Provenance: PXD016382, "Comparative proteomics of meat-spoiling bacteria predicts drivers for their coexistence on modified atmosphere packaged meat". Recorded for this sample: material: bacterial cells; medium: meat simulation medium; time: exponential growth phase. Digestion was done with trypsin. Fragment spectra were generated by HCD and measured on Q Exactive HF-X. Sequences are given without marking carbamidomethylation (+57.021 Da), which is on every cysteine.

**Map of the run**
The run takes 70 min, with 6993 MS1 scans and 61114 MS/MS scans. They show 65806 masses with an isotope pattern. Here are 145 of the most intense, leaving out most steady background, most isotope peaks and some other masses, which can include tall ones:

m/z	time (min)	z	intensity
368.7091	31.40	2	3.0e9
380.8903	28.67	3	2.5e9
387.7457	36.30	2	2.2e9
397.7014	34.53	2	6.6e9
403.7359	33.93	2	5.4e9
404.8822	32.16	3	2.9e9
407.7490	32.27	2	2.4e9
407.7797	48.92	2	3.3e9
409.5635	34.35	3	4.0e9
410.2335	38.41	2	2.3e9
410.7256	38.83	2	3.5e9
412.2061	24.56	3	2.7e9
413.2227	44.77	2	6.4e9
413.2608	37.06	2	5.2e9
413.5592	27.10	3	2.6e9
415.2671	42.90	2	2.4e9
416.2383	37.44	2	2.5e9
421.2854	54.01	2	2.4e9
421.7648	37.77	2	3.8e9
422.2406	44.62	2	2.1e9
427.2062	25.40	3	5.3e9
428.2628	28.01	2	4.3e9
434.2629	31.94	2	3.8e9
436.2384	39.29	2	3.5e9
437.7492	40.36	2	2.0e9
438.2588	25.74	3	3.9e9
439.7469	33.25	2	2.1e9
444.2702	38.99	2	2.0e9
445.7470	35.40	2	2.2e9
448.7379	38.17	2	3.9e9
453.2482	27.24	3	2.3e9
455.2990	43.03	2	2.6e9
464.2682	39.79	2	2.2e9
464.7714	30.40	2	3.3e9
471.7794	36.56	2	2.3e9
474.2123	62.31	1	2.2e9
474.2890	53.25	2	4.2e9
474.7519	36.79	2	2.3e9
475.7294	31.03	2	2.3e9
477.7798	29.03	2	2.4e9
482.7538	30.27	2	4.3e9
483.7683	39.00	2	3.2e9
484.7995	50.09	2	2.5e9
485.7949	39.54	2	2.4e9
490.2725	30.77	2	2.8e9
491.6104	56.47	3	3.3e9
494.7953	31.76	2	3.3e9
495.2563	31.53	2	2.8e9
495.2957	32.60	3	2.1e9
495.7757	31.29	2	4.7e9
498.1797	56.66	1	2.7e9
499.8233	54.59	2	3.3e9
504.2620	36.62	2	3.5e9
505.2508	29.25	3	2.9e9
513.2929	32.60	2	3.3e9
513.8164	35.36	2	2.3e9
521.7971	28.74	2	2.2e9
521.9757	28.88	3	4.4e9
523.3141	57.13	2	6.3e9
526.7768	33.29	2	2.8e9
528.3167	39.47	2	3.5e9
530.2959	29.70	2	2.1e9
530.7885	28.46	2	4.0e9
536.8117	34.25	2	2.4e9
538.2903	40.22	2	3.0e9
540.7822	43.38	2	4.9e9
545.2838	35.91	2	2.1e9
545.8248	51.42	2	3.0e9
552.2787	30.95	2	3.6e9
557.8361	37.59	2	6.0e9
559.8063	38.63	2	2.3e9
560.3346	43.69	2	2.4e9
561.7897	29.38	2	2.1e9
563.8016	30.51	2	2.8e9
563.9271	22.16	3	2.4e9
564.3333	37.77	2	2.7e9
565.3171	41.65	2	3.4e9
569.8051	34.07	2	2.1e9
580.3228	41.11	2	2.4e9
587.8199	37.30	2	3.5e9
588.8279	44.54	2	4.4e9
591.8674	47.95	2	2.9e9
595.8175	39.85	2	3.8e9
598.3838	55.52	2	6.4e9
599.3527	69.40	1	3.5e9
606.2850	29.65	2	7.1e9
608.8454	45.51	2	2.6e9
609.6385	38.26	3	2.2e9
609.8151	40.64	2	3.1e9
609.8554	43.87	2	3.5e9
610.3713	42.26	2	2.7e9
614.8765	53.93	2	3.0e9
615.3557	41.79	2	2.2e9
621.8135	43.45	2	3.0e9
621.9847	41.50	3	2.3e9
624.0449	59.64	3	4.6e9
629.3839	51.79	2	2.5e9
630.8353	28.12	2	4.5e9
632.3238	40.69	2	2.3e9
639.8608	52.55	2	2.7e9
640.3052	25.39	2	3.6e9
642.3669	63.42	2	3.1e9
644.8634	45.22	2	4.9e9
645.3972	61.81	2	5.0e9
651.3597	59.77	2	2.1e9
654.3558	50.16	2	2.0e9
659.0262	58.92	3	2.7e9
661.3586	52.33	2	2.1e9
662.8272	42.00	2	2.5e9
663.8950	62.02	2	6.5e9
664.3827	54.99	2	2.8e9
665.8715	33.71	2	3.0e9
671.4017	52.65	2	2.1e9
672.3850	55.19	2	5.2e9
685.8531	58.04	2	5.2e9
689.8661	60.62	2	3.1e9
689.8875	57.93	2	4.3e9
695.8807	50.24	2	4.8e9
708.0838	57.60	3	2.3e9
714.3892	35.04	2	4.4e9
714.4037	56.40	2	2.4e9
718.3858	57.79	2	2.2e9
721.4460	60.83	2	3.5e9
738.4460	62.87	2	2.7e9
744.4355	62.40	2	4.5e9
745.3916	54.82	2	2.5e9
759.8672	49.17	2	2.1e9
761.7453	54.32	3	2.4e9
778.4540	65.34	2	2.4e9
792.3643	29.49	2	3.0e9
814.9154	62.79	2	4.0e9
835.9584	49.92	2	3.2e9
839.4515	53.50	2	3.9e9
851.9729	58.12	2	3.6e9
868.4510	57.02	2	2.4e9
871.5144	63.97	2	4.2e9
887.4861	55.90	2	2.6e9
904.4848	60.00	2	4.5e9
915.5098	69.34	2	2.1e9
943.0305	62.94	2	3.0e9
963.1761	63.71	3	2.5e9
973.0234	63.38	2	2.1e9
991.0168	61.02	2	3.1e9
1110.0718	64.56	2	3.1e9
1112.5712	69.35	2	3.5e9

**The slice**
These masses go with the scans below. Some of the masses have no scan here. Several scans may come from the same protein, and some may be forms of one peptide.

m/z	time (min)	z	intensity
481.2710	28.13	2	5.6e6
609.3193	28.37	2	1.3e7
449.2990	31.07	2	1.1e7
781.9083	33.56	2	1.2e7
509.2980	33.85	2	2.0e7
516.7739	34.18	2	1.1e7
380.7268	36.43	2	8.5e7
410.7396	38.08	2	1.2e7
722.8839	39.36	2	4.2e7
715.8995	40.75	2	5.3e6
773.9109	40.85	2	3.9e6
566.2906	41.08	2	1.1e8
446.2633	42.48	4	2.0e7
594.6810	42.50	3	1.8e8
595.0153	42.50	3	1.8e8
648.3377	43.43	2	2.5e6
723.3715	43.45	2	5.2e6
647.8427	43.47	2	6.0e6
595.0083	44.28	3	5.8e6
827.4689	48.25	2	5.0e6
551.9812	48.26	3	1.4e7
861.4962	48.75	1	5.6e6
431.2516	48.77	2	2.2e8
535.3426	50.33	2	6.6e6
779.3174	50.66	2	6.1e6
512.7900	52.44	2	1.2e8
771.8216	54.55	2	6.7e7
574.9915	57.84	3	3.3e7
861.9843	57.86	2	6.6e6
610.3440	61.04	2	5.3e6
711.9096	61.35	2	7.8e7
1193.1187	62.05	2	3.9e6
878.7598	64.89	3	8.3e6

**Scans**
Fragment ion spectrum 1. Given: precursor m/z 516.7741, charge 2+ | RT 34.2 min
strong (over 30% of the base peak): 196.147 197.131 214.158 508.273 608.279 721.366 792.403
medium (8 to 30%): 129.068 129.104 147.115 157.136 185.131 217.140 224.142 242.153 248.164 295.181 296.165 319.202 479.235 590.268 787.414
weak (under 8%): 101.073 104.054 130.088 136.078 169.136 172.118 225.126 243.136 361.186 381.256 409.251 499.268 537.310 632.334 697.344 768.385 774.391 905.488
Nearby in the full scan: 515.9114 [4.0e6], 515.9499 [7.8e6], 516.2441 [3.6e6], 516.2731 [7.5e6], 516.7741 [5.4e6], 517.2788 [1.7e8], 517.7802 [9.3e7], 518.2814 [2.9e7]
Putative peptide: GETILAADDK, about even
Source protein: M20/M25/M40 family metallo-hydrolase (MX635_07135, A0AAW8RD56), if the peptide is right
Explained peaks: 130.088 is y1-NH3, 147.115 is y1, 632.334 is y6

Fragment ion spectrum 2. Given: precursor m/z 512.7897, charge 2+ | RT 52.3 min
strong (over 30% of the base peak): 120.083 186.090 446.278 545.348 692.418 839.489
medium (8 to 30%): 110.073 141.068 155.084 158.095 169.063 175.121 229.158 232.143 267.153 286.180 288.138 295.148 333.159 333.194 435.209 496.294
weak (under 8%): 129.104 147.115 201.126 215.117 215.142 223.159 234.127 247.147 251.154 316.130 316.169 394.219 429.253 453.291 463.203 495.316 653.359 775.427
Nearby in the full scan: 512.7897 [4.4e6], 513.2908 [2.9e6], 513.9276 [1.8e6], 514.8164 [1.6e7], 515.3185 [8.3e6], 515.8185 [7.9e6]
Putative peptide: ANFFVLTGR, almost certain
Source protein: serine-type D-Ala-D-Ala carboxypeptidase (CKN69_02330, A0A2R8A463)
Explained peaks: 120.083 is imm F, 158.095 is a2, 169.063 is b2-NH3, 175.121 is y1, 186.090 is b2, 215.117 is y2-NH3, 215.142 is internal-LT, 232.143 is y2, 247.147 is internal-FV, 267.153 is internal-FF-CO, 295.148 is internal-FF, 316.130 is b3-NH3, 316.169 is y3-NH3, 333.159 is b3, 333.194 is y3, 394.219 is internal-FFV, 429.253 is y4-NH3, 446.278 is y4, 463.203 is b4-NH3, 545.348 is y5, 692.418 is y6, 775.427 is b7-H2O, 839.489 is y7

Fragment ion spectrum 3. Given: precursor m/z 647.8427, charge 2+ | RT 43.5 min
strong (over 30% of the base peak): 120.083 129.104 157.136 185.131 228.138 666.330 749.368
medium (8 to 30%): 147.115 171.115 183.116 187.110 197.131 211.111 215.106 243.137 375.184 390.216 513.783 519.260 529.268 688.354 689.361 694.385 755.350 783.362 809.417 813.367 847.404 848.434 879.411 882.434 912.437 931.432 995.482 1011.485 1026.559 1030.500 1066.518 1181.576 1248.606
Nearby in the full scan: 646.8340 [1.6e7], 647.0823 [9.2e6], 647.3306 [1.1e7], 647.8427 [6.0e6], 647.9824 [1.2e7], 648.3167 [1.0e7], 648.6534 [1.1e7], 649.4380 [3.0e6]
Putative peptide: LGLEVYEDQTK, highly likely
Source protein: M20/M25/M40 family metallo-hydrolase (MX635_07135, A0AAW8RD56)
Explained peaks: 129.104 is y1-H2O, 147.115 is y1, 171.115 is b2, 783.362 is y6, 882.434 is y7, 1011.485 is y8, 1181.576 is y10
Another precursor seems to contribute: AIADMKDGEVVM[Oxidation]FENTR (3+), giving 185.131 is b2, 390.216 is y3, 519.260 is y4, 666.330 is y5, 813.367 is y6, 912.437 is y7, 931.432 is b9, 1030.500 is b10

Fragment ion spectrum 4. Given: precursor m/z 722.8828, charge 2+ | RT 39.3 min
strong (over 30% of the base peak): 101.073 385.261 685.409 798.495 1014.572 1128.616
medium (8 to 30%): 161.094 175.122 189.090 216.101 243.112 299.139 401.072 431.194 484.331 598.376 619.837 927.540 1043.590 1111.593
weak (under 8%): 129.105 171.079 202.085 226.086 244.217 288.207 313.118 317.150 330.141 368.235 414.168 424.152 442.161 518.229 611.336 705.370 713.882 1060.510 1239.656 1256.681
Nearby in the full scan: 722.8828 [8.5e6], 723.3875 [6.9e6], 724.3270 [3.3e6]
Putative peptide: TSQNSELSNVPLR, almost certain
Source protein: serine-type D-Ala-D-Ala carboxypeptidase (CKN69_02330, A0A2R8A463)
Explained peaks: 101.073 is imm Q, 161.094 is a2, 171.079 is b2-H2O, 175.122 is y1, 189.090 is b2, 202.085 is internal-NS, 216.101 is internal-SQ, 243.112 is internal-QN, 288.207 is y2, 299.139 is b3-H2O, 317.150 is b3, 368.235 is y3-NH3, 385.261 is y3, 414.168 is b4-NH3, 431.194 is b4, 484.331 is y4, 518.229 is b5, 598.376 is y5, 619.837 is y11-H2O++, 685.409 is y6, 713.882 is parent-H2O++, 798.495 is y7, 927.540 is y8, 1014.572 is y9, 1060.510 is b10, 1111.593 is y10-NH3, 1128.616 is y10, 1239.656 is y11-NH3, 1256.681 is y11

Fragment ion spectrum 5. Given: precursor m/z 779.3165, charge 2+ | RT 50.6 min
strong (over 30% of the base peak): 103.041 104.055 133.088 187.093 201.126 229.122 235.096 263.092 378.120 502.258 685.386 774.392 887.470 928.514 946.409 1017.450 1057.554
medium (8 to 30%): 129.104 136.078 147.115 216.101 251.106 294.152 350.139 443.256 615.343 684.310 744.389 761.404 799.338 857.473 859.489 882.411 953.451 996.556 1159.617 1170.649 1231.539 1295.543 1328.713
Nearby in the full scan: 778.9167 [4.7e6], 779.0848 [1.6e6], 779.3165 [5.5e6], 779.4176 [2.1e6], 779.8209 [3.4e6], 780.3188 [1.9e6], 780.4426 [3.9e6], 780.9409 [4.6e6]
Putative peptide: MMDYAFDNFEM[Oxidation]K, almost certain
Source protein: serine-type D-Ala-D-Ala carboxypeptidase (CKN69_02330, A0A2R8A463)
Explained peaks: 104.055 is imm M, 129.104 is y1-H2O, 136.078 is imm Y, 147.115 is y1, 235.096 is a2, 263.092 is b2, 294.152 is y2, 350.139 is internal-DYA, 378.120 is b3, 684.310 is y5, 799.338 is y6, 882.411 is y7-CH4SO, 946.409 is y7, 953.451 is y8-CH4SO, 1017.450 is y8, 1231.539 is y10-CH4SO, 1295.543 is y10
Another precursor seems to contribute: VEGTLEAIELPEEK (2+), giving 229.122 is b2, 502.258 is y4, 615.343 is y5, 744.389 is y6, 857.473 is y7, 928.514 is y8, 1057.554 is y9, 1328.713 is y12

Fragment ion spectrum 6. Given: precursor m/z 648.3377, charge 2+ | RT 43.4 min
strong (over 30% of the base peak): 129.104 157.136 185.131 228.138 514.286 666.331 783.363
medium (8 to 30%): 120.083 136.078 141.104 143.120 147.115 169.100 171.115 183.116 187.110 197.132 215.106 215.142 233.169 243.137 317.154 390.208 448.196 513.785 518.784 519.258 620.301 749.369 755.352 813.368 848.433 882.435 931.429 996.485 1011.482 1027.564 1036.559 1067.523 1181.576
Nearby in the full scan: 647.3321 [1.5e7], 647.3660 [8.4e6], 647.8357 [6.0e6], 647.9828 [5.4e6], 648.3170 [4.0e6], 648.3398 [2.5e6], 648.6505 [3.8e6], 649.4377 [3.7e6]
Putative peptide: LGLEVYEDQTK picked at isotope +1, almost certain
Source protein: M20/M25/M40 family metallo-hydrolase (MX635_07135, A0AAW8RD56)
Explained peaks: 129.104 is y1-H2O, 136.078 is imm Y, 143.120 is a2, 147.115 is y1, 171.115 is b2, 620.301 is y5, 783.363 is y6, 882.435 is y7, 1011.482 is y8, 1181.576 is y10

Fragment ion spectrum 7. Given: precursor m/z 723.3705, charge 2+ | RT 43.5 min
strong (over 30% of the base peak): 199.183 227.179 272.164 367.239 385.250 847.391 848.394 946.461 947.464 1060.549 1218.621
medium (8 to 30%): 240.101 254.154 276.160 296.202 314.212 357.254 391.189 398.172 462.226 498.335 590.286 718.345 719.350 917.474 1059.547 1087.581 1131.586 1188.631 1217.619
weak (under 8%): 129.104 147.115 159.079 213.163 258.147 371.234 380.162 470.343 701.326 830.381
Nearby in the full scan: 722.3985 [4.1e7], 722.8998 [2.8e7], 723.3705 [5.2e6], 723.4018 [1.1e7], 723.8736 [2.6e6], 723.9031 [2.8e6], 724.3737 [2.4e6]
Putative peptide: EQTGLGANNLLCR, highly likely
Source protein: M20/M25/M40 family metallo-hydrolase (MX635_07135, A0AAW8RD56)
Explained peaks: 240.101 is b2-H2O, 398.172 is b4-H2O, 917.474 is y8, 1087.581 is y10, 1188.631 is y11

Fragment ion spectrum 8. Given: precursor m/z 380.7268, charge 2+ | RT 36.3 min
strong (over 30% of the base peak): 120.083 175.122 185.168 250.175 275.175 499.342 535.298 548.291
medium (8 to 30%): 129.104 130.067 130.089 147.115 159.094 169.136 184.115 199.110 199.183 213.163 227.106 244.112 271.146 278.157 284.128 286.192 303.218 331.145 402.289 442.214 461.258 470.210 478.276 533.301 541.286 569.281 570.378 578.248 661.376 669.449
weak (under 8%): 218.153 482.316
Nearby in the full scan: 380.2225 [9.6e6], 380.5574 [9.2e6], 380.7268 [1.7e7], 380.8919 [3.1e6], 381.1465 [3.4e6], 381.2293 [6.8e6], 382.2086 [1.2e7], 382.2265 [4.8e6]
Putative peptide: VISWGAK, almost certain
Source protein: serine-type D-Ala-D-Ala carboxypeptidase (CKN69_02330, A0A2R8A463)
Explained peaks: 129.104 is y1-H2O, 130.089 is y1-NH3, 147.115 is y1, 159.094 is imm W, 185.168 is a2, 213.163 is b2, 218.153 is y2, 275.175 is y3, 331.145 is internal-SWG, 461.258 is y4, 548.291 is y5, 661.376 is y6

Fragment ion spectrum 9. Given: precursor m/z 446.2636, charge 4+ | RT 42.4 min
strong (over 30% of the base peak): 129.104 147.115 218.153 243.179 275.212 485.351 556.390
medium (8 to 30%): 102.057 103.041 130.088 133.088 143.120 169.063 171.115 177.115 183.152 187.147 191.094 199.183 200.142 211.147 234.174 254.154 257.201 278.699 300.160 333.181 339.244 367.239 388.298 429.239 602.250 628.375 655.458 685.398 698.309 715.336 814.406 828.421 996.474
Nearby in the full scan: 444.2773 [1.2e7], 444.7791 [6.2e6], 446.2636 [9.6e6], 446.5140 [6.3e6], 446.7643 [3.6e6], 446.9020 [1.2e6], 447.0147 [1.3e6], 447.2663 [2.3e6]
Putative peptide: EGLLNDDKELVAPIKK, almost certain
Source protein: serine-type D-Ala-D-Ala carboxypeptidase (CKN69_02330, A0A2R8A463)
Explained peaks: 102.057 is a1, 129.104 is y1-H2O, 130.088 is y1-NH3, 143.120 is internal-GL-CO, 147.115 is y1, 169.063 is b2-H2O, 171.115 is internal-GL, 183.152 is internal-PI-CO, 211.147 is internal-PI, 243.179 is y4++, 257.201 is y2-H2O, 275.212 is y2, 278.699 is y5++, 300.160 is b3, 339.244 is internal-PIK, 388.298 is y3, 485.351 is y4, 556.390 is y5, 628.375 is y11++, 655.458 is y6, 685.398 is y12++, 996.474 is b9-H2O

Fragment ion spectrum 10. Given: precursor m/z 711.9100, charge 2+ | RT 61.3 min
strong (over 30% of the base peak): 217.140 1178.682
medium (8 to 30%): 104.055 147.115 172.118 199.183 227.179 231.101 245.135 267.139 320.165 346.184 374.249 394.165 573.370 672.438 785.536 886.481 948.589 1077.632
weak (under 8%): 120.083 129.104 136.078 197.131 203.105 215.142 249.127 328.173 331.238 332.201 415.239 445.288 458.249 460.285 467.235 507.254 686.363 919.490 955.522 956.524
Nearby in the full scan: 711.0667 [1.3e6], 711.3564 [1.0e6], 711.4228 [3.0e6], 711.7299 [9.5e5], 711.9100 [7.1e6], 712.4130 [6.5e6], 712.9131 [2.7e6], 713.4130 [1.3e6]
Putative peptide: MITEYLVLEAIK, almost certain
Source protein: serine-type D-Ala-D-Ala carboxypeptidase (CKN69_02330, A0A2R8A463)
Explained peaks: 104.055 is imm M, 129.104 is y1-H2O, 136.078 is imm Y, 147.115 is y1, 197.131 is internal-IT-H2O, 203.105 is internal-TE-CO, 215.142 is internal-IT, 217.140 is a2, 231.101 is internal-TE, 245.135 is b2, 328.173 is b3-H2O, 331.238 is y3, 346.184 is b3, 394.165 is internal-TEY, 460.285 is y4, 507.254 is internal-ITEY, 573.370 is y5, 672.438 is y6, 948.589 is y8, 1077.632 is y9, 1178.682 is y10

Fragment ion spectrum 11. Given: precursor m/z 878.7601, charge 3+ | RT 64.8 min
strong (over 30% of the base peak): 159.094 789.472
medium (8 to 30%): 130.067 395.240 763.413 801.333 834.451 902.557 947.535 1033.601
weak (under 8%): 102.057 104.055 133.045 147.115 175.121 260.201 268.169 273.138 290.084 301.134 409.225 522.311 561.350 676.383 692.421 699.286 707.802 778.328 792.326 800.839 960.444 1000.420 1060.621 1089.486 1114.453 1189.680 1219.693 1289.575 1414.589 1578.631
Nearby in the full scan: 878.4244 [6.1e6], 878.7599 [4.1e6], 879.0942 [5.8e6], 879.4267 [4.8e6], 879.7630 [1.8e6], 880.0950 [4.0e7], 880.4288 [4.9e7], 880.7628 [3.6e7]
Putative peptide: GTSDEIHMENWNWMLPGLIYAR picked at isotope +1, highly likely
Source protein: serine-type D-Ala-D-Ala carboxypeptidase (CKN69_02330, A0A2R8A463)
Explained peaks: 102.057 is imm E, 104.055 is imm M, 159.094 is imm W, 175.121 is y1, 268.169 is internal-LPG, 273.138 is internal-NW-CO, 301.134 is internal-NW, 395.240 is y7++, 409.225 is y3, 522.311 is y4, 692.421 is y6, 699.286 is b12-NH3++, 707.802 is b12++, 789.472 is y7, 792.326 is b13-NH3++, 800.839 is b13++, 902.557 is y8, 1000.420 is b9, 1033.601 is y9, 1114.453 is b10, 1219.693 is y10, 1414.589 is b12

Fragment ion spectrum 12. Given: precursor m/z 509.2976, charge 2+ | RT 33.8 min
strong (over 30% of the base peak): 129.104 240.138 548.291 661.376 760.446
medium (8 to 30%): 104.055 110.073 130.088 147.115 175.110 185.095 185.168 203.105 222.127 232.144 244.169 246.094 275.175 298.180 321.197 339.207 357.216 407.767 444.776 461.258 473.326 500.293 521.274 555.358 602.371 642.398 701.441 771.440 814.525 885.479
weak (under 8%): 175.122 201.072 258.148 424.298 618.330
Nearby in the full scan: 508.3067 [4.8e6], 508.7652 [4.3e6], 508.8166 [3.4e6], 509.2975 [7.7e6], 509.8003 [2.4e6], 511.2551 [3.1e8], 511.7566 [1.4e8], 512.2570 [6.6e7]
Against scan 8, this peptide measures about 257.14 Da heavier. Recurring here: scan 8's y1, y3, y4, y5 and y6.
Putative peptide: EKVISWGAK, almost certain
Source protein: serine-type D-Ala-D-Ala carboxypeptidase (CKN69_02330, A0A2R8A463)
Explained peaks: 129.104 is y1-H2O, 130.088 is y1-NH3, 147.115 is y1, 240.138 is b2-H2O, 258.148 is b2, 275.175 is y3, 339.207 is b3-H2O, 357.216 is b3, 444.776 is y8++, 461.258 is y4, 500.293 is parent-H2O++, 548.291 is y5, 661.376 is y6, 760.446 is y7

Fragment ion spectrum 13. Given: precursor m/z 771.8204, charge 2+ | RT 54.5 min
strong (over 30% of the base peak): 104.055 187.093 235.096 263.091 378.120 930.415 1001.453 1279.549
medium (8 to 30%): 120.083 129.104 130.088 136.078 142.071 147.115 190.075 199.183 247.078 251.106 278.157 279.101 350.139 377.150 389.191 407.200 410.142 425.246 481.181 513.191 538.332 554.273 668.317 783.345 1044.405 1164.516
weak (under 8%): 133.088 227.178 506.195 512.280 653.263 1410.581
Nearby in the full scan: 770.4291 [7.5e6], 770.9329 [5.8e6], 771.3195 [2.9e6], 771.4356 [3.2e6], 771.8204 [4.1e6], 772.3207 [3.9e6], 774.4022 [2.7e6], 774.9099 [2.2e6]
Putative peptide: MMDYAFDNFEMK picked at isotope +1, almost certain
Source protein: serine-type D-Ala-D-Ala carboxypeptidase (CKN69_02330, A0A2R8A463)
Explained peaks: 104.055 is imm M, 120.083 is imm F, 129.104 is y1-H2O, 130.088 is y1-NH3, 136.078 is imm Y, 147.115 is y1, 235.096 is a2, 247.078 is internal-MD, 251.106 is internal-DY-CO, 263.091 is b2, 278.157 is y2, 279.101 is internal-DY, 350.139 is internal-DYA, 377.150 is internal-FDN, 378.120 is b3, 389.191 is y3-H2O, 407.200 is y3, 410.142 is internal-MDY, 481.181 is internal-MDYA, 506.195 is internal-DNFE, 554.273 is y4, 668.317 is y5, 783.345 is y6, 930.415 is y7, 1001.453 is y8, 1164.516 is y9, 1279.549 is y10, 1410.581 is y11

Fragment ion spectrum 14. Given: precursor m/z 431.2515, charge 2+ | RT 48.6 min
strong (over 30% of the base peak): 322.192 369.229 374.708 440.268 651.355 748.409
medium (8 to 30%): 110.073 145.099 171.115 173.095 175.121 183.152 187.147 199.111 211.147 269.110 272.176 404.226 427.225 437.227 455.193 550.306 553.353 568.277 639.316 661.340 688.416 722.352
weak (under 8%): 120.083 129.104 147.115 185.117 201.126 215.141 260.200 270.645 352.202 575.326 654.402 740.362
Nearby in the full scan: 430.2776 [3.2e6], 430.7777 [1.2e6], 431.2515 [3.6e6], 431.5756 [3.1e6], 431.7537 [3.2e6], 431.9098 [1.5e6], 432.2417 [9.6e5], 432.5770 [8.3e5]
Putative peptide: IPTLDFR, almost certain
Source protein: serine-type D-Ala-D-Ala carboxypeptidase (CKN69_02330, A0A2R8A463)
Explained peaks: 120.083 is imm F, 171.115 is internal-PT-CO, 175.121 is y1, 183.152 is a2, 187.147 is internal-TL-CO, 199.111 is internal-PT, 211.147 is b2, 215.141 is internal-TL, 322.192 is y2, 374.708 is y6++, 427.225 is internal-PTLD, 550.306 is y4, 651.355 is y5, 748.409 is y6

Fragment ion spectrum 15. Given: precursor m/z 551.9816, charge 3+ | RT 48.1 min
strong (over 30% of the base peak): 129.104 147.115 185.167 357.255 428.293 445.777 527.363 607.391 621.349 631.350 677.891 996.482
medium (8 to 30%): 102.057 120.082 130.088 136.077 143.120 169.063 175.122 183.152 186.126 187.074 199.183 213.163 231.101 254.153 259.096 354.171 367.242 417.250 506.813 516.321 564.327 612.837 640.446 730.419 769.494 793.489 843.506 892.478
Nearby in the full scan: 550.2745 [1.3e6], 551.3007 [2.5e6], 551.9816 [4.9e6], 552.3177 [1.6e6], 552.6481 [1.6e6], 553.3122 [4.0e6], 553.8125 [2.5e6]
Against scan 9, the neutral mass is about 128.10 Da lighter. Shared peaks include scan 9's y1. Moved by the same mass, divided by the ion's charge: scan 9's y4 to 357.255 (y3 here), y5 to 428.293 (y4 here), y6 to 527.363 (y5 here), y11++ to 564.327 (y10++ here), y12++ to 621.349 (y11++ here).
Putative peptide: EGLLNDDKELVAPIK, almost certain
Source protein: serine-type D-Ala-D-Ala carboxypeptidase (CKN69_02330, A0A2R8A463)
Explained peaks: 102.057 is a1, 129.104 is y1-H2O, 130.088 is y1-NH3, 147.115 is y1, 169.063 is b2-H2O, 185.167 is internal-LV-CO, 187.074 is b2, 213.163 is internal-LV, 357.255 is y3, 428.293 is y4, 506.813 is y9++, 527.363 is y5, 564.327 is y10++, 612.837 is y11-NH3++, 621.349 is y11++, 640.446 is y6, 677.891 is y12++, 769.494 is y7, 996.482 is b9-H2O

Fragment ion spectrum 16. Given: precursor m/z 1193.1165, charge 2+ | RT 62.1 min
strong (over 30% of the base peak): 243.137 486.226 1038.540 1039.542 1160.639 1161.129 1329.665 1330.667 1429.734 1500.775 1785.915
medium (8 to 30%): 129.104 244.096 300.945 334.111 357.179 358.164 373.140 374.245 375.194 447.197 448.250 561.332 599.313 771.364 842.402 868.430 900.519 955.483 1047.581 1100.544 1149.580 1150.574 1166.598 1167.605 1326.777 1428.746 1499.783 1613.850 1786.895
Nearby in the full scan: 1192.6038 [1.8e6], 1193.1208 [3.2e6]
Putative peptide: DM[Oxidation]AIVAQHLLN[Deamidated]DFPEIIETAK, about even; DM[Oxidation]AIVAQ[Deamidated]HLLNDFPEIIETAK, less likely
The peaks do not settle the modification site.
Source protein: serine-type D-Ala-D-Ala carboxypeptidase (CKN69_02330, A0A2R8A463), if the peptide is right
Explained peaks, assuming the first: 129.104 is y1-H2O, 334.111 is b3, 447.197 is b4, 448.250 is y4, 561.332 is y5, 900.519 is y8, 1047.581 is y9

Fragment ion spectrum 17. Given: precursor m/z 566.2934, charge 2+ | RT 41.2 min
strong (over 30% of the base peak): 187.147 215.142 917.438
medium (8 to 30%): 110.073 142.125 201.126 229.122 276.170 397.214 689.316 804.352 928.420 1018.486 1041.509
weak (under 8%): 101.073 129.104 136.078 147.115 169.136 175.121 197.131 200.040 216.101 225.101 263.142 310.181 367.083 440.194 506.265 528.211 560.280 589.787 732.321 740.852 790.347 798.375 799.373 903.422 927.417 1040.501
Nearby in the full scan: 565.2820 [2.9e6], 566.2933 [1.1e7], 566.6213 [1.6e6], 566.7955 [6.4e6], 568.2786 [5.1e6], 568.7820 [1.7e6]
Putative peptide: ITIDEYSYK, highly likely
Source protein: serine-type D-Ala-D-Ala carboxypeptidase (CKN69_02330, A0A2R8A463)
Explained peaks: 129.104 is y1-H2O, 136.078 is imm Y, 147.115 is y1, 187.147 is a2, 197.131 is b2-H2O, 201.126 is internal-ID-CO, 215.142 is b2, 229.122 is internal-ID, 310.181 is y2, 397.214 is y3, 560.280 is y4, 804.352 is y6, 917.438 is y7, 1018.486 is y8

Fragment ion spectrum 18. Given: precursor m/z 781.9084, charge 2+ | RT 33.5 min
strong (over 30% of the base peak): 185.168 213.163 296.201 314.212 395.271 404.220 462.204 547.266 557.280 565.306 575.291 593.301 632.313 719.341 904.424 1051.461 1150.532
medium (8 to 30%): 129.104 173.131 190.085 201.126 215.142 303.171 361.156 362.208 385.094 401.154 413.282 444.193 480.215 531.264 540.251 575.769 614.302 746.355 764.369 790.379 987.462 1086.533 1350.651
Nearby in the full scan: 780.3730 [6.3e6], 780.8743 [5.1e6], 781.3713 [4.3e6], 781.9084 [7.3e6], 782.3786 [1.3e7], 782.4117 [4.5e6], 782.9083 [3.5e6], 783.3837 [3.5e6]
Putative peptide: VITVVM[Oxidation]NAGDGQTNK, almost certain
Source protein: serine-type D-Ala-D-Ala carboxypeptidase (CKN69_02330, A0A2R8A463)
Explained peaks: 129.104 is y1-H2O, 173.131 is internal-TV-CO, 185.168 is a2, 201.126 is internal-TV, 213.163 is b2, 215.142 is internal-IT, 296.201 is b3-H2O, 314.212 is b3, 361.156 is internal-VM[Oxidation]N, 362.208 is y3, 395.271 is b4-H2O, 413.282 is b4, 575.769 is y11++, 719.341 is y7, 790.379 is y8, 904.424 is y9, 987.462 is y10-CH4SO, 1051.461 is y10, 1086.533 is y11-CH4SO, 1150.532 is y11, 1350.651 is y13

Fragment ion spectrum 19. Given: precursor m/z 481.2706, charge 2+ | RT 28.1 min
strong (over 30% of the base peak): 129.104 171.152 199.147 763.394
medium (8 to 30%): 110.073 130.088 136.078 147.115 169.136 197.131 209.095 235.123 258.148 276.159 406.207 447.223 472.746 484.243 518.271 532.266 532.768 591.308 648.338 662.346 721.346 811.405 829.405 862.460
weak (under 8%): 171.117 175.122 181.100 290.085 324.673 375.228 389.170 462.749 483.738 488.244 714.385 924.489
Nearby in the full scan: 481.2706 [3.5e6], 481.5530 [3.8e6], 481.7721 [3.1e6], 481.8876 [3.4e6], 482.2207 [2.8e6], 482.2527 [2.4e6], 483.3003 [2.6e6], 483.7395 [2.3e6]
Putative peptide: VVTASEVEK, almost certain
Source protein: serine-type D-Ala-D-Ala carboxypeptidase (CKN69_02330, A0A2R8A463)
Explained peaks: 129.104 is y1-H2O, 130.088 is y1-NH3, 147.115 is y1, 171.152 is a2, 199.147 is b2, 258.148 is y2-H2O, 276.159 is y2, 375.228 is y3, 389.170 is internal-TASE, 591.308 is y5, 662.346 is y6, 763.394 is y7, 862.460 is y8

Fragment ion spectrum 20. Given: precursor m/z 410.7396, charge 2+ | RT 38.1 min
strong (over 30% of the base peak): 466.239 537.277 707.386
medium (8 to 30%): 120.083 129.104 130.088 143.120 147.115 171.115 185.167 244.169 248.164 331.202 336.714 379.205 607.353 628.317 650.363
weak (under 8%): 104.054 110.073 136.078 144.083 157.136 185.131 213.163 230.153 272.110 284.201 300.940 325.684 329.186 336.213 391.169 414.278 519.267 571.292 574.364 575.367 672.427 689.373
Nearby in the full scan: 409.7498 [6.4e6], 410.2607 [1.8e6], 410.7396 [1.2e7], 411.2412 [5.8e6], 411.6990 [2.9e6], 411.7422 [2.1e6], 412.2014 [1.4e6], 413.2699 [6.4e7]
Putative peptide: LGIASMTK, almost certain
Source protein: serine-type D-Ala-D-Ala carboxypeptidase (CKN69_02330, A0A2R8A463)
Explained peaks: 104.054 is imm M, 129.104 is y1-H2O, 130.088 is y1-NH3, 143.120 is a2, 147.115 is y1, 157.136 is internal-IA-CO, 171.115 is b2, 185.131 is internal-IA, 230.153 is y2-H2O, 248.164 is y2, 284.201 is b3, 325.684 is y6++, 329.186 is internal-GIAS, 379.205 is y3, 391.169 is internal-ASMT, 466.239 is y4, 519.267 is y5-H2O, 537.277 is y5, 650.363 is y6, 689.373 is y7-H2O, 707.386 is y7

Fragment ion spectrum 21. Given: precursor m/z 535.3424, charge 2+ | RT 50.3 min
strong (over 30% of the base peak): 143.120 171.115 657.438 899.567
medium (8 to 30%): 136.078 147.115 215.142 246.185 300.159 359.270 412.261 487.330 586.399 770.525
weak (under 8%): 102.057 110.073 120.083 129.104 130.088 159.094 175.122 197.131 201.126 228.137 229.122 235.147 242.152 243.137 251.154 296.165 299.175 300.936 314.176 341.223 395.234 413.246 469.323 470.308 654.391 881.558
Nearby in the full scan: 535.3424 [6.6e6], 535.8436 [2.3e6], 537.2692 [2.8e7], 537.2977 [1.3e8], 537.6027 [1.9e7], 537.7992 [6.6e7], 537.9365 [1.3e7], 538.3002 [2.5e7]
Putative peptide: AVELAVQLVK, almost certain
Source protein: M20/M25/M40 family metallo-hydrolase (MX635_07135, A0AAW8RD56)
Explained peaks: 102.057 is imm E, 129.104 is y1-H2O, 130.088 is y1-NH3, 143.120 is a2, 147.115 is y1, 171.115 is b2, 201.126 is internal-VE-CO, 215.142 is internal-EL-CO, 228.137 is internal-VQ, 229.122 is internal-VE, 242.152 is internal-QL, 243.137 is internal-EL, 246.185 is y2, 296.165 is internal-ELA-H2O, 299.175 is internal-AVQ, 300.159 is b3, 314.176 is internal-ELA, 341.223 is internal-VQL, 359.270 is y3, 395.234 is b4-H2O, 412.261 is internal-LAVQ, 413.246 is b4, 469.323 is y4-H2O, 470.308 is y4-NH3, 487.330 is y4, 586.399 is y5, 657.438 is y6, 770.525 is y7, 881.558 is y8-H2O, 899.567 is y8

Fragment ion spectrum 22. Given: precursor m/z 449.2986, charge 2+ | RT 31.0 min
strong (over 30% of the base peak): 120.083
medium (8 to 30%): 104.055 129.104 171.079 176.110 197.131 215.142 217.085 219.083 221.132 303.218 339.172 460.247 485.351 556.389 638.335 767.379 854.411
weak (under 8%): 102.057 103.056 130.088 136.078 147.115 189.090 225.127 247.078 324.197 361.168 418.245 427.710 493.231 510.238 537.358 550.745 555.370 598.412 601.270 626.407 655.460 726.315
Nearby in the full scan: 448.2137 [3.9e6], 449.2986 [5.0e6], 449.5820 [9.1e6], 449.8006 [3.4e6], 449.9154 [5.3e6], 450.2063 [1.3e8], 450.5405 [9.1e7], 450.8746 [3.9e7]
Relative to scan 9, the neutral mass is about 884.44 Da lighter. The peaks in common include scan 9's y1, y4, y5 and y6.
Putative peptide: ELVAPIKK, highly likely
Source protein: serine-type D-Ala-D-Ala carboxypeptidase (CKN69_02330, A0A2R8A463)
Explained peaks: 102.057 is a1, 130.088 is y1-NH3, 147.115 is y1, 215.142 is a2, 225.127 is b2-H2O, 324.197 is b3-H2O, 485.351 is y4, 556.389 is y5, 655.460 is y6

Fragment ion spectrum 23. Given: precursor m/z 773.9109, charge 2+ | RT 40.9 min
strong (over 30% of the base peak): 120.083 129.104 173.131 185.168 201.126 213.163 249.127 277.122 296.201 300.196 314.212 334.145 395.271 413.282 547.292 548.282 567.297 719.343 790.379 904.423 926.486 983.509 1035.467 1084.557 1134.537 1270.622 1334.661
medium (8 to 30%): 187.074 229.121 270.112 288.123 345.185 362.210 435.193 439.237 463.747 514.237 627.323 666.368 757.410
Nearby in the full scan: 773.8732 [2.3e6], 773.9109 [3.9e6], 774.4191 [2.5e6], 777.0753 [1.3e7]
Relative to scan 18, this peptide measures about 16.00 Da lighter. The peaks in common include scan 18's b2, b3, b4, y3, y7, y8 and y9. Moved by the same mass: scan 18's y10 to 1035.467, y11 to 1134.537, y13 to 1334.661.
Putative peptide: VITVVMNAGDGQTNK, almost certain
Source protein: serine-type D-Ala-D-Ala carboxypeptidase (CKN69_02330, A0A2R8A463)
Explained peaks: 129.104 is y1-H2O, 185.168 is a2, 213.163 is b2, 296.201 is b3-H2O, 300.196 is internal-TVV, 314.212 is b3, 345.185 is y3-NH3, 362.210 is y3, 395.271 is b4-H2O, 413.282 is b4, 547.292 is y5, 719.343 is y7, 790.379 is y8, 904.423 is y9, 983.509 is b10-NH3, 1035.467 is y10, 1134.537 is y11, 1334.661 is y13
Another precursor seems to contribute: FEGETGPYVQYTR (2+), giving 277.122 is b2, 334.145 is b3, 439.237 is y3, 567.297 is y4, 666.368 is y5, 926.486 is y7, 1084.557 is y9, 1270.622 is y11

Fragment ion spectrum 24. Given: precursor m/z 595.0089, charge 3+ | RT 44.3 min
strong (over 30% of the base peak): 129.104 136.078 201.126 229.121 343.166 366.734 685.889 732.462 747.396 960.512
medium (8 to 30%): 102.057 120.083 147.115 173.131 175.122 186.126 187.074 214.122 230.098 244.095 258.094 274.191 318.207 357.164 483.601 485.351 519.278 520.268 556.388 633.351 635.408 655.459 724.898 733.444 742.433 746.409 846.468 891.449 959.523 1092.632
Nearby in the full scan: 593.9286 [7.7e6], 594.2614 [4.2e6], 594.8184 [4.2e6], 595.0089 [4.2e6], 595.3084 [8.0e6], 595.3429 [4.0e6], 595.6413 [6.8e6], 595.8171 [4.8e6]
Against scan 9, the neutral mass is about 0.98 Da heavier. Recurring here: that scan's y1, y4, y5 and y6. Moved by the same mass, divided by the ion's charge: that scan's y12++ to 685.889.
Putative peptide: EGLLN[Deamidated]DDKELVAPIKK, more likely than not
Source protein: serine-type D-Ala-D-Ala carboxypeptidase (CKN69_02330, A0A2R8A463), if the peptide is right
Explained peaks: 102.057 is a1, 129.104 is y1-H2O, 147.115 is y1, 187.074 is b2, 485.351 is y4, 556.388 is y5, 655.459 is y6, 685.889 is y12++, 742.433 is y13++

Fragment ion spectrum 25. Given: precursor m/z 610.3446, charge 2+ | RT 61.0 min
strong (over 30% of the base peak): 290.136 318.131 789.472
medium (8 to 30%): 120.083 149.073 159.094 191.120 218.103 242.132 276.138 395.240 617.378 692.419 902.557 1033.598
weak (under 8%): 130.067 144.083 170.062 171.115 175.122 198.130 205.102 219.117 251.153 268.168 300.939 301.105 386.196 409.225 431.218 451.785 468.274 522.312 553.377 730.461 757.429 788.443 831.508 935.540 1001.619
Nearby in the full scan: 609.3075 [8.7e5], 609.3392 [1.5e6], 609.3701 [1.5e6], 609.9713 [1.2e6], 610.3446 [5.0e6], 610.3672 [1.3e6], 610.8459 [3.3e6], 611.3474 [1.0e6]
Putative peptide: WMLPGLIYAR, almost certain
Source protein: serine-type D-Ala-D-Ala carboxypeptidase (CKN69_02330, A0A2R8A463)
Explained peaks: 159.094 is imm W, 171.115 is internal-GL, 175.122 is y1, 268.168 is internal-LPG, 290.136 is a2, 318.131 is b2, 395.240 is y7++, 409.225 is y3, 431.218 is b3, 451.785 is y8++, 522.312 is y4, 692.419 is y6, 789.472 is y7, 902.557 is y8, 1033.598 is y9

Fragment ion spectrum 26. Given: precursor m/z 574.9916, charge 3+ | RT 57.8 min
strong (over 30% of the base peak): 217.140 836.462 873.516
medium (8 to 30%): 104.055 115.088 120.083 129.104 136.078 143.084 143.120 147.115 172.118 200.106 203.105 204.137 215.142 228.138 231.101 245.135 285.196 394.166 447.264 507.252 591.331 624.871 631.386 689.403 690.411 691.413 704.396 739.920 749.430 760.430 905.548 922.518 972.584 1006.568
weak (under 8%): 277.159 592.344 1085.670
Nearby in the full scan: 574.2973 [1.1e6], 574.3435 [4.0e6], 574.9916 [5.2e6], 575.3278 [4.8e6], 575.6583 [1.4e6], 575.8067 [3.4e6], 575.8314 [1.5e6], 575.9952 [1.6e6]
Against scan 10, this peptide measures about 300.15 Da heavier. Recurring here: that scan's b2 and y1. Moved by the same mass: that scan's y3 to 631.386 (y6 here), y4 to 760.430 (y7 here), y5 to 873.516 (y8 here), y6 to 972.584 (y9 here).
Putative peptide: MITEYLVLEAIKDGK, almost certain
Source protein: serine-type D-Ala-D-Ala carboxypeptidase (CKN69_02330, A0A2R8A463)
Explained peaks: 104.055 is imm M, 129.104 is y1-H2O, 136.078 is imm Y, 147.115 is y1, 203.105 is internal-TE-CO, 204.137 is y2, 215.142 is internal-IT, 217.140 is a2, 231.101 is internal-TE, 245.135 is b2, 277.159 is internal-YL, 394.166 is internal-TEY, 447.264 is y4, 507.252 is internal-ITEY, 624.871 is y11++, 631.386 is y6, 739.920 is y13++, 760.430 is y7, 873.516 is y8, 972.584 is y9, 1085.670 is y10

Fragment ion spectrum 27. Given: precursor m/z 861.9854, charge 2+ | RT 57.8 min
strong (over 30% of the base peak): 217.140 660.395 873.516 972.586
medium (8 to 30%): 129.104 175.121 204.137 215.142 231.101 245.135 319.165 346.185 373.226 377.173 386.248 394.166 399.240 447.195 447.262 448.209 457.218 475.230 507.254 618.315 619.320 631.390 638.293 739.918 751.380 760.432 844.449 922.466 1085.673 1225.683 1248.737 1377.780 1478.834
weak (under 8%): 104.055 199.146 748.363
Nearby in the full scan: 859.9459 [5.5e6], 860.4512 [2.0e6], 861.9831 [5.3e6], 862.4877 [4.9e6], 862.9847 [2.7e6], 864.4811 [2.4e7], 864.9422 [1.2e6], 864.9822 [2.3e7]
Same neutral mass as scan 26, in a different charge state and at about the same time. The peaks in common include scan 26's y2, y4, y6, y7, y8, y9, y10 and y13++.
Putative peptide: MITEYLVLEAIKDGK, almost certain
Source protein: serine-type D-Ala-D-Ala carboxypeptidase (CKN69_02330, A0A2R8A463)
Explained peaks: 104.055 is imm M, 129.104 is y1-H2O, 204.137 is y2, 215.142 is internal-IT, 217.140 is a2, 231.101 is internal-TE, 245.135 is b2, 319.165 is y3, 346.185 is b3, 394.166 is internal-TEY, 447.262 is y4, 457.218 is b4-H2O, 475.230 is b4, 507.254 is internal-ITEY, 631.390 is y6, 638.293 is b5, 739.918 is y13++, 751.380 is b6, 760.432 is y7, 873.516 is y8, 972.586 is y9, 1085.673 is y10, 1248.737 is y11, 1377.780 is y12, 1478.834 is y13

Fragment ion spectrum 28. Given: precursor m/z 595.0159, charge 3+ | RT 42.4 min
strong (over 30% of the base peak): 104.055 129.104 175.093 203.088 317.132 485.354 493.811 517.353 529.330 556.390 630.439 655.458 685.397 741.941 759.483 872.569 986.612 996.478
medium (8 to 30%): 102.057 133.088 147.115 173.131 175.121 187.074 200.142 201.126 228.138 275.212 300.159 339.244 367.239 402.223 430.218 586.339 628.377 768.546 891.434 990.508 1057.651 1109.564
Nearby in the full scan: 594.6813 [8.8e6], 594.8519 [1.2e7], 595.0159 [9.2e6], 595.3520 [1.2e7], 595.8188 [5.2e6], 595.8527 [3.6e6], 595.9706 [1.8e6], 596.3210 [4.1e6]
Putative peptide: EGLLNDDKELVAPIKK picked at isotope +1, almost certain
Source protein: serine-type D-Ala-D-Ala carboxypeptidase (CKN69_02330, A0A2R8A463)
Explained peaks: 102.057 is a1, 129.104 is y1-H2O, 147.115 is y1, 187.074 is b2, 275.212 is y2, 300.159 is b3, 339.244 is internal-PIK, 485.354 is y4, 556.390 is y5, 628.377 is y11++, 655.458 is y6, 685.397 is y12++, 741.941 is y13++, 768.546 is y7, 996.478 is b9-H2O, 1109.564 is b10-H2O

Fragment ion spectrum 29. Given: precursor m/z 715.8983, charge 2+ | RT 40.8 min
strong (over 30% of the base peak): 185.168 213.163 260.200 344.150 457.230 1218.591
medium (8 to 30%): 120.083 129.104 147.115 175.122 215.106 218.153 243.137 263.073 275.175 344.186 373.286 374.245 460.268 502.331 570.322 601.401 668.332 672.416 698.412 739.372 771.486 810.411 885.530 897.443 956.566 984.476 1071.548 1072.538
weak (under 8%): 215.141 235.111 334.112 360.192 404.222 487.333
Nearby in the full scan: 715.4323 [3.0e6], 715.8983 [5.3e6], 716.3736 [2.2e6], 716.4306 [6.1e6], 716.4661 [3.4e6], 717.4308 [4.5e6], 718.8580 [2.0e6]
Putative peptide: LVM[Oxidation]DANVNAIVQK, almost certain
Source protein: serine-type D-Ala-D-Ala carboxypeptidase (CKN69_02330, A0A2R8A463)
Explained peaks: 129.104 is y1-H2O, 147.115 is y1, 185.168 is a2, 213.163 is b2, 263.073 is internal-M[Oxidation]D, 275.175 is y2, 334.112 is internal-M[Oxidation]DA, 374.245 is y3, 487.333 is y4, 672.416 is y6, 771.486 is y7, 885.530 is y8, 956.566 is y9
Another precursor seems to contribute: IVFSSSAATYGEAK (2+), giving 218.153 is y2, 404.222 is y4, 668.332 is y6, 739.372 is y7, 810.411 is y8, 897.443 is y9, 984.476 is y10

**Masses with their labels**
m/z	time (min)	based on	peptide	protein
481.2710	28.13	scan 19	VVTASEVEK	serine-type D-Ala-D-Ala carboxypeptidase (A0A2R8A463)
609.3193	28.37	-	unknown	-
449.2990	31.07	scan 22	ELVAPIKK	serine-type D-Ala-D-Ala carboxypeptidase (A0A2R8A463)
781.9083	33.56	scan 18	VITVVM[Oxidation]NAGDGQTNK	serine-type D-Ala-D-Ala carboxypeptidase (A0A2R8A463)
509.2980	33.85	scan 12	EKVISWGAK	serine-type D-Ala-D-Ala carboxypeptidase (A0A2R8A463)
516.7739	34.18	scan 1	GETILAADDK (uncertain)	M20/M25/M40 family metallo-hydrolase (A0AAW8RD56), if the peptide is right
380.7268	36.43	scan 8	VISWGAK	serine-type D-Ala-D-Ala carboxypeptidase (A0A2R8A463)
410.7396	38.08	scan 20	LGIASMTK	serine-type D-Ala-D-Ala carboxypeptidase (A0A2R8A463)
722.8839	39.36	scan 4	TSQNSELSNVPLR	serine-type D-Ala-D-Ala carboxypeptidase (A0A2R8A463)
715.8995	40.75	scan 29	LVM[Oxidation]DANVNAIVQK	serine-type D-Ala-D-Ala carboxypeptidase (A0A2R8A463)
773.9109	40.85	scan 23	VITVVMNAGDGQTNK	serine-type D-Ala-D-Ala carboxypeptidase (A0A2R8A463)
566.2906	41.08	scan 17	ITIDEYSYK	serine-type D-Ala-D-Ala carboxypeptidase (A0A2R8A463)
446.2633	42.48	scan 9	EGLLNDDKELVAPIKK	serine-type D-Ala-D-Ala carboxypeptidase (A0A2R8A463)
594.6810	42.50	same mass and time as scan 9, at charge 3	EGLLNDDKELVAPIKK	serine-type D-Ala-D-Ala carboxypeptidase (A0A2R8A463)
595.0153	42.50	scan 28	EGLLNDDKELVAPIKK picked at isotope +1	serine-type D-Ala-D-Ala carboxypeptidase (A0A2R8A463)
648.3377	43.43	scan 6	LGLEVYEDQTK picked at isotope +1	M20/M25/M40 family metallo-hydrolase (A0AAW8RD56)
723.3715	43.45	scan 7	EQTGLGANNLLCR	M20/M25/M40 family metallo-hydrolase (A0AAW8RD56)
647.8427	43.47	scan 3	LGLEVYEDQTK	M20/M25/M40 family metallo-hydrolase (A0AAW8RD56)
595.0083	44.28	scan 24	EGLLN[Deamidated]DDKELVAPIKK (uncertain)	serine-type D-Ala-D-Ala carboxypeptidase (A0A2R8A463), if the peptide is right
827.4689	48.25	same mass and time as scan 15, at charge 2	EGLLNDDKELVAPIK	serine-type D-Ala-D-Ala carboxypeptidase (A0A2R8A463)
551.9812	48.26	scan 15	EGLLNDDKELVAPIK	serine-type D-Ala-D-Ala carboxypeptidase (A0A2R8A463)
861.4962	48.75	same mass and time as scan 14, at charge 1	IPTLDFR	serine-type D-Ala-D-Ala carboxypeptidase (A0A2R8A463)
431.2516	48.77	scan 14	IPTLDFR	serine-type D-Ala-D-Ala carboxypeptidase (A0A2R8A463)
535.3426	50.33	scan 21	AVELAVQLVK	M20/M25/M40 family metallo-hydrolase (A0AAW8RD56)
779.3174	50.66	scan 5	MMDYAFDNFEM[Oxidation]K	serine-type D-Ala-D-Ala carboxypeptidase (A0A2R8A463)
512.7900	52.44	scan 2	ANFFVLTGR	serine-type D-Ala-D-Ala carboxypeptidase (A0A2R8A463)
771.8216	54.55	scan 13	MMDYAFDNFEMK picked at isotope +1	serine-type D-Ala-D-Ala carboxypeptidase (A0A2R8A463)
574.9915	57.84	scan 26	MITEYLVLEAIKDGK	serine-type D-Ala-D-Ala carboxypeptidase (A0A2R8A463)
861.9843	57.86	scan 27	MITEYLVLEAIKDGK	serine-type D-Ala-D-Ala carboxypeptidase (A0A2R8A463)
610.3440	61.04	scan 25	WMLPGLIYAR	serine-type D-Ala-D-Ala carboxypeptidase (A0A2R8A463)
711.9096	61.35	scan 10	MITEYLVLEAIK	serine-type D-Ala-D-Ala carboxypeptidase (A0A2R8A463)
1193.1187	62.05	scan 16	DM[Oxidation]AIVAQHLLN[Deamidated]DFPEIIETAK (only a guess)	serine-type D-Ala-D-Ala carboxypeptidase (A0A2R8A463), if the peptide is right
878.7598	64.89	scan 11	GTSDEIHMENWNWMLPGLIYAR picked at isotope +1	serine-type D-Ala-D-Ala carboxypeptidase (A0A2R8A463)

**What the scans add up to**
- Scans 2, 4, 5, 8, 9, 10, 11, 12, 13, 14, 15, 17, 18, 19, 20, 22, 23, 25, 26, 27, 28 and 29: 18 peptides of serine-type D-Ala-D-Ala carboxypeptidase (CKN69_02330, A0A2R8A463). These scans cover residues 64-86, 93-114, 157-165, 223-229, 231-252, 281-295, 305-316, 343-355, 370-385 and 414-431 of its 441 residues. Scans 16 and 24 may belong here too.
- Scans 3, 6, 7 and 21: 3 peptides of M20/M25/M40 family metallo-hydrolase (MX635_07135, A0AAW8RD56). These scans cover residues 37-60 and 357-366 of its 369 residues. Scan 1 may belong here too.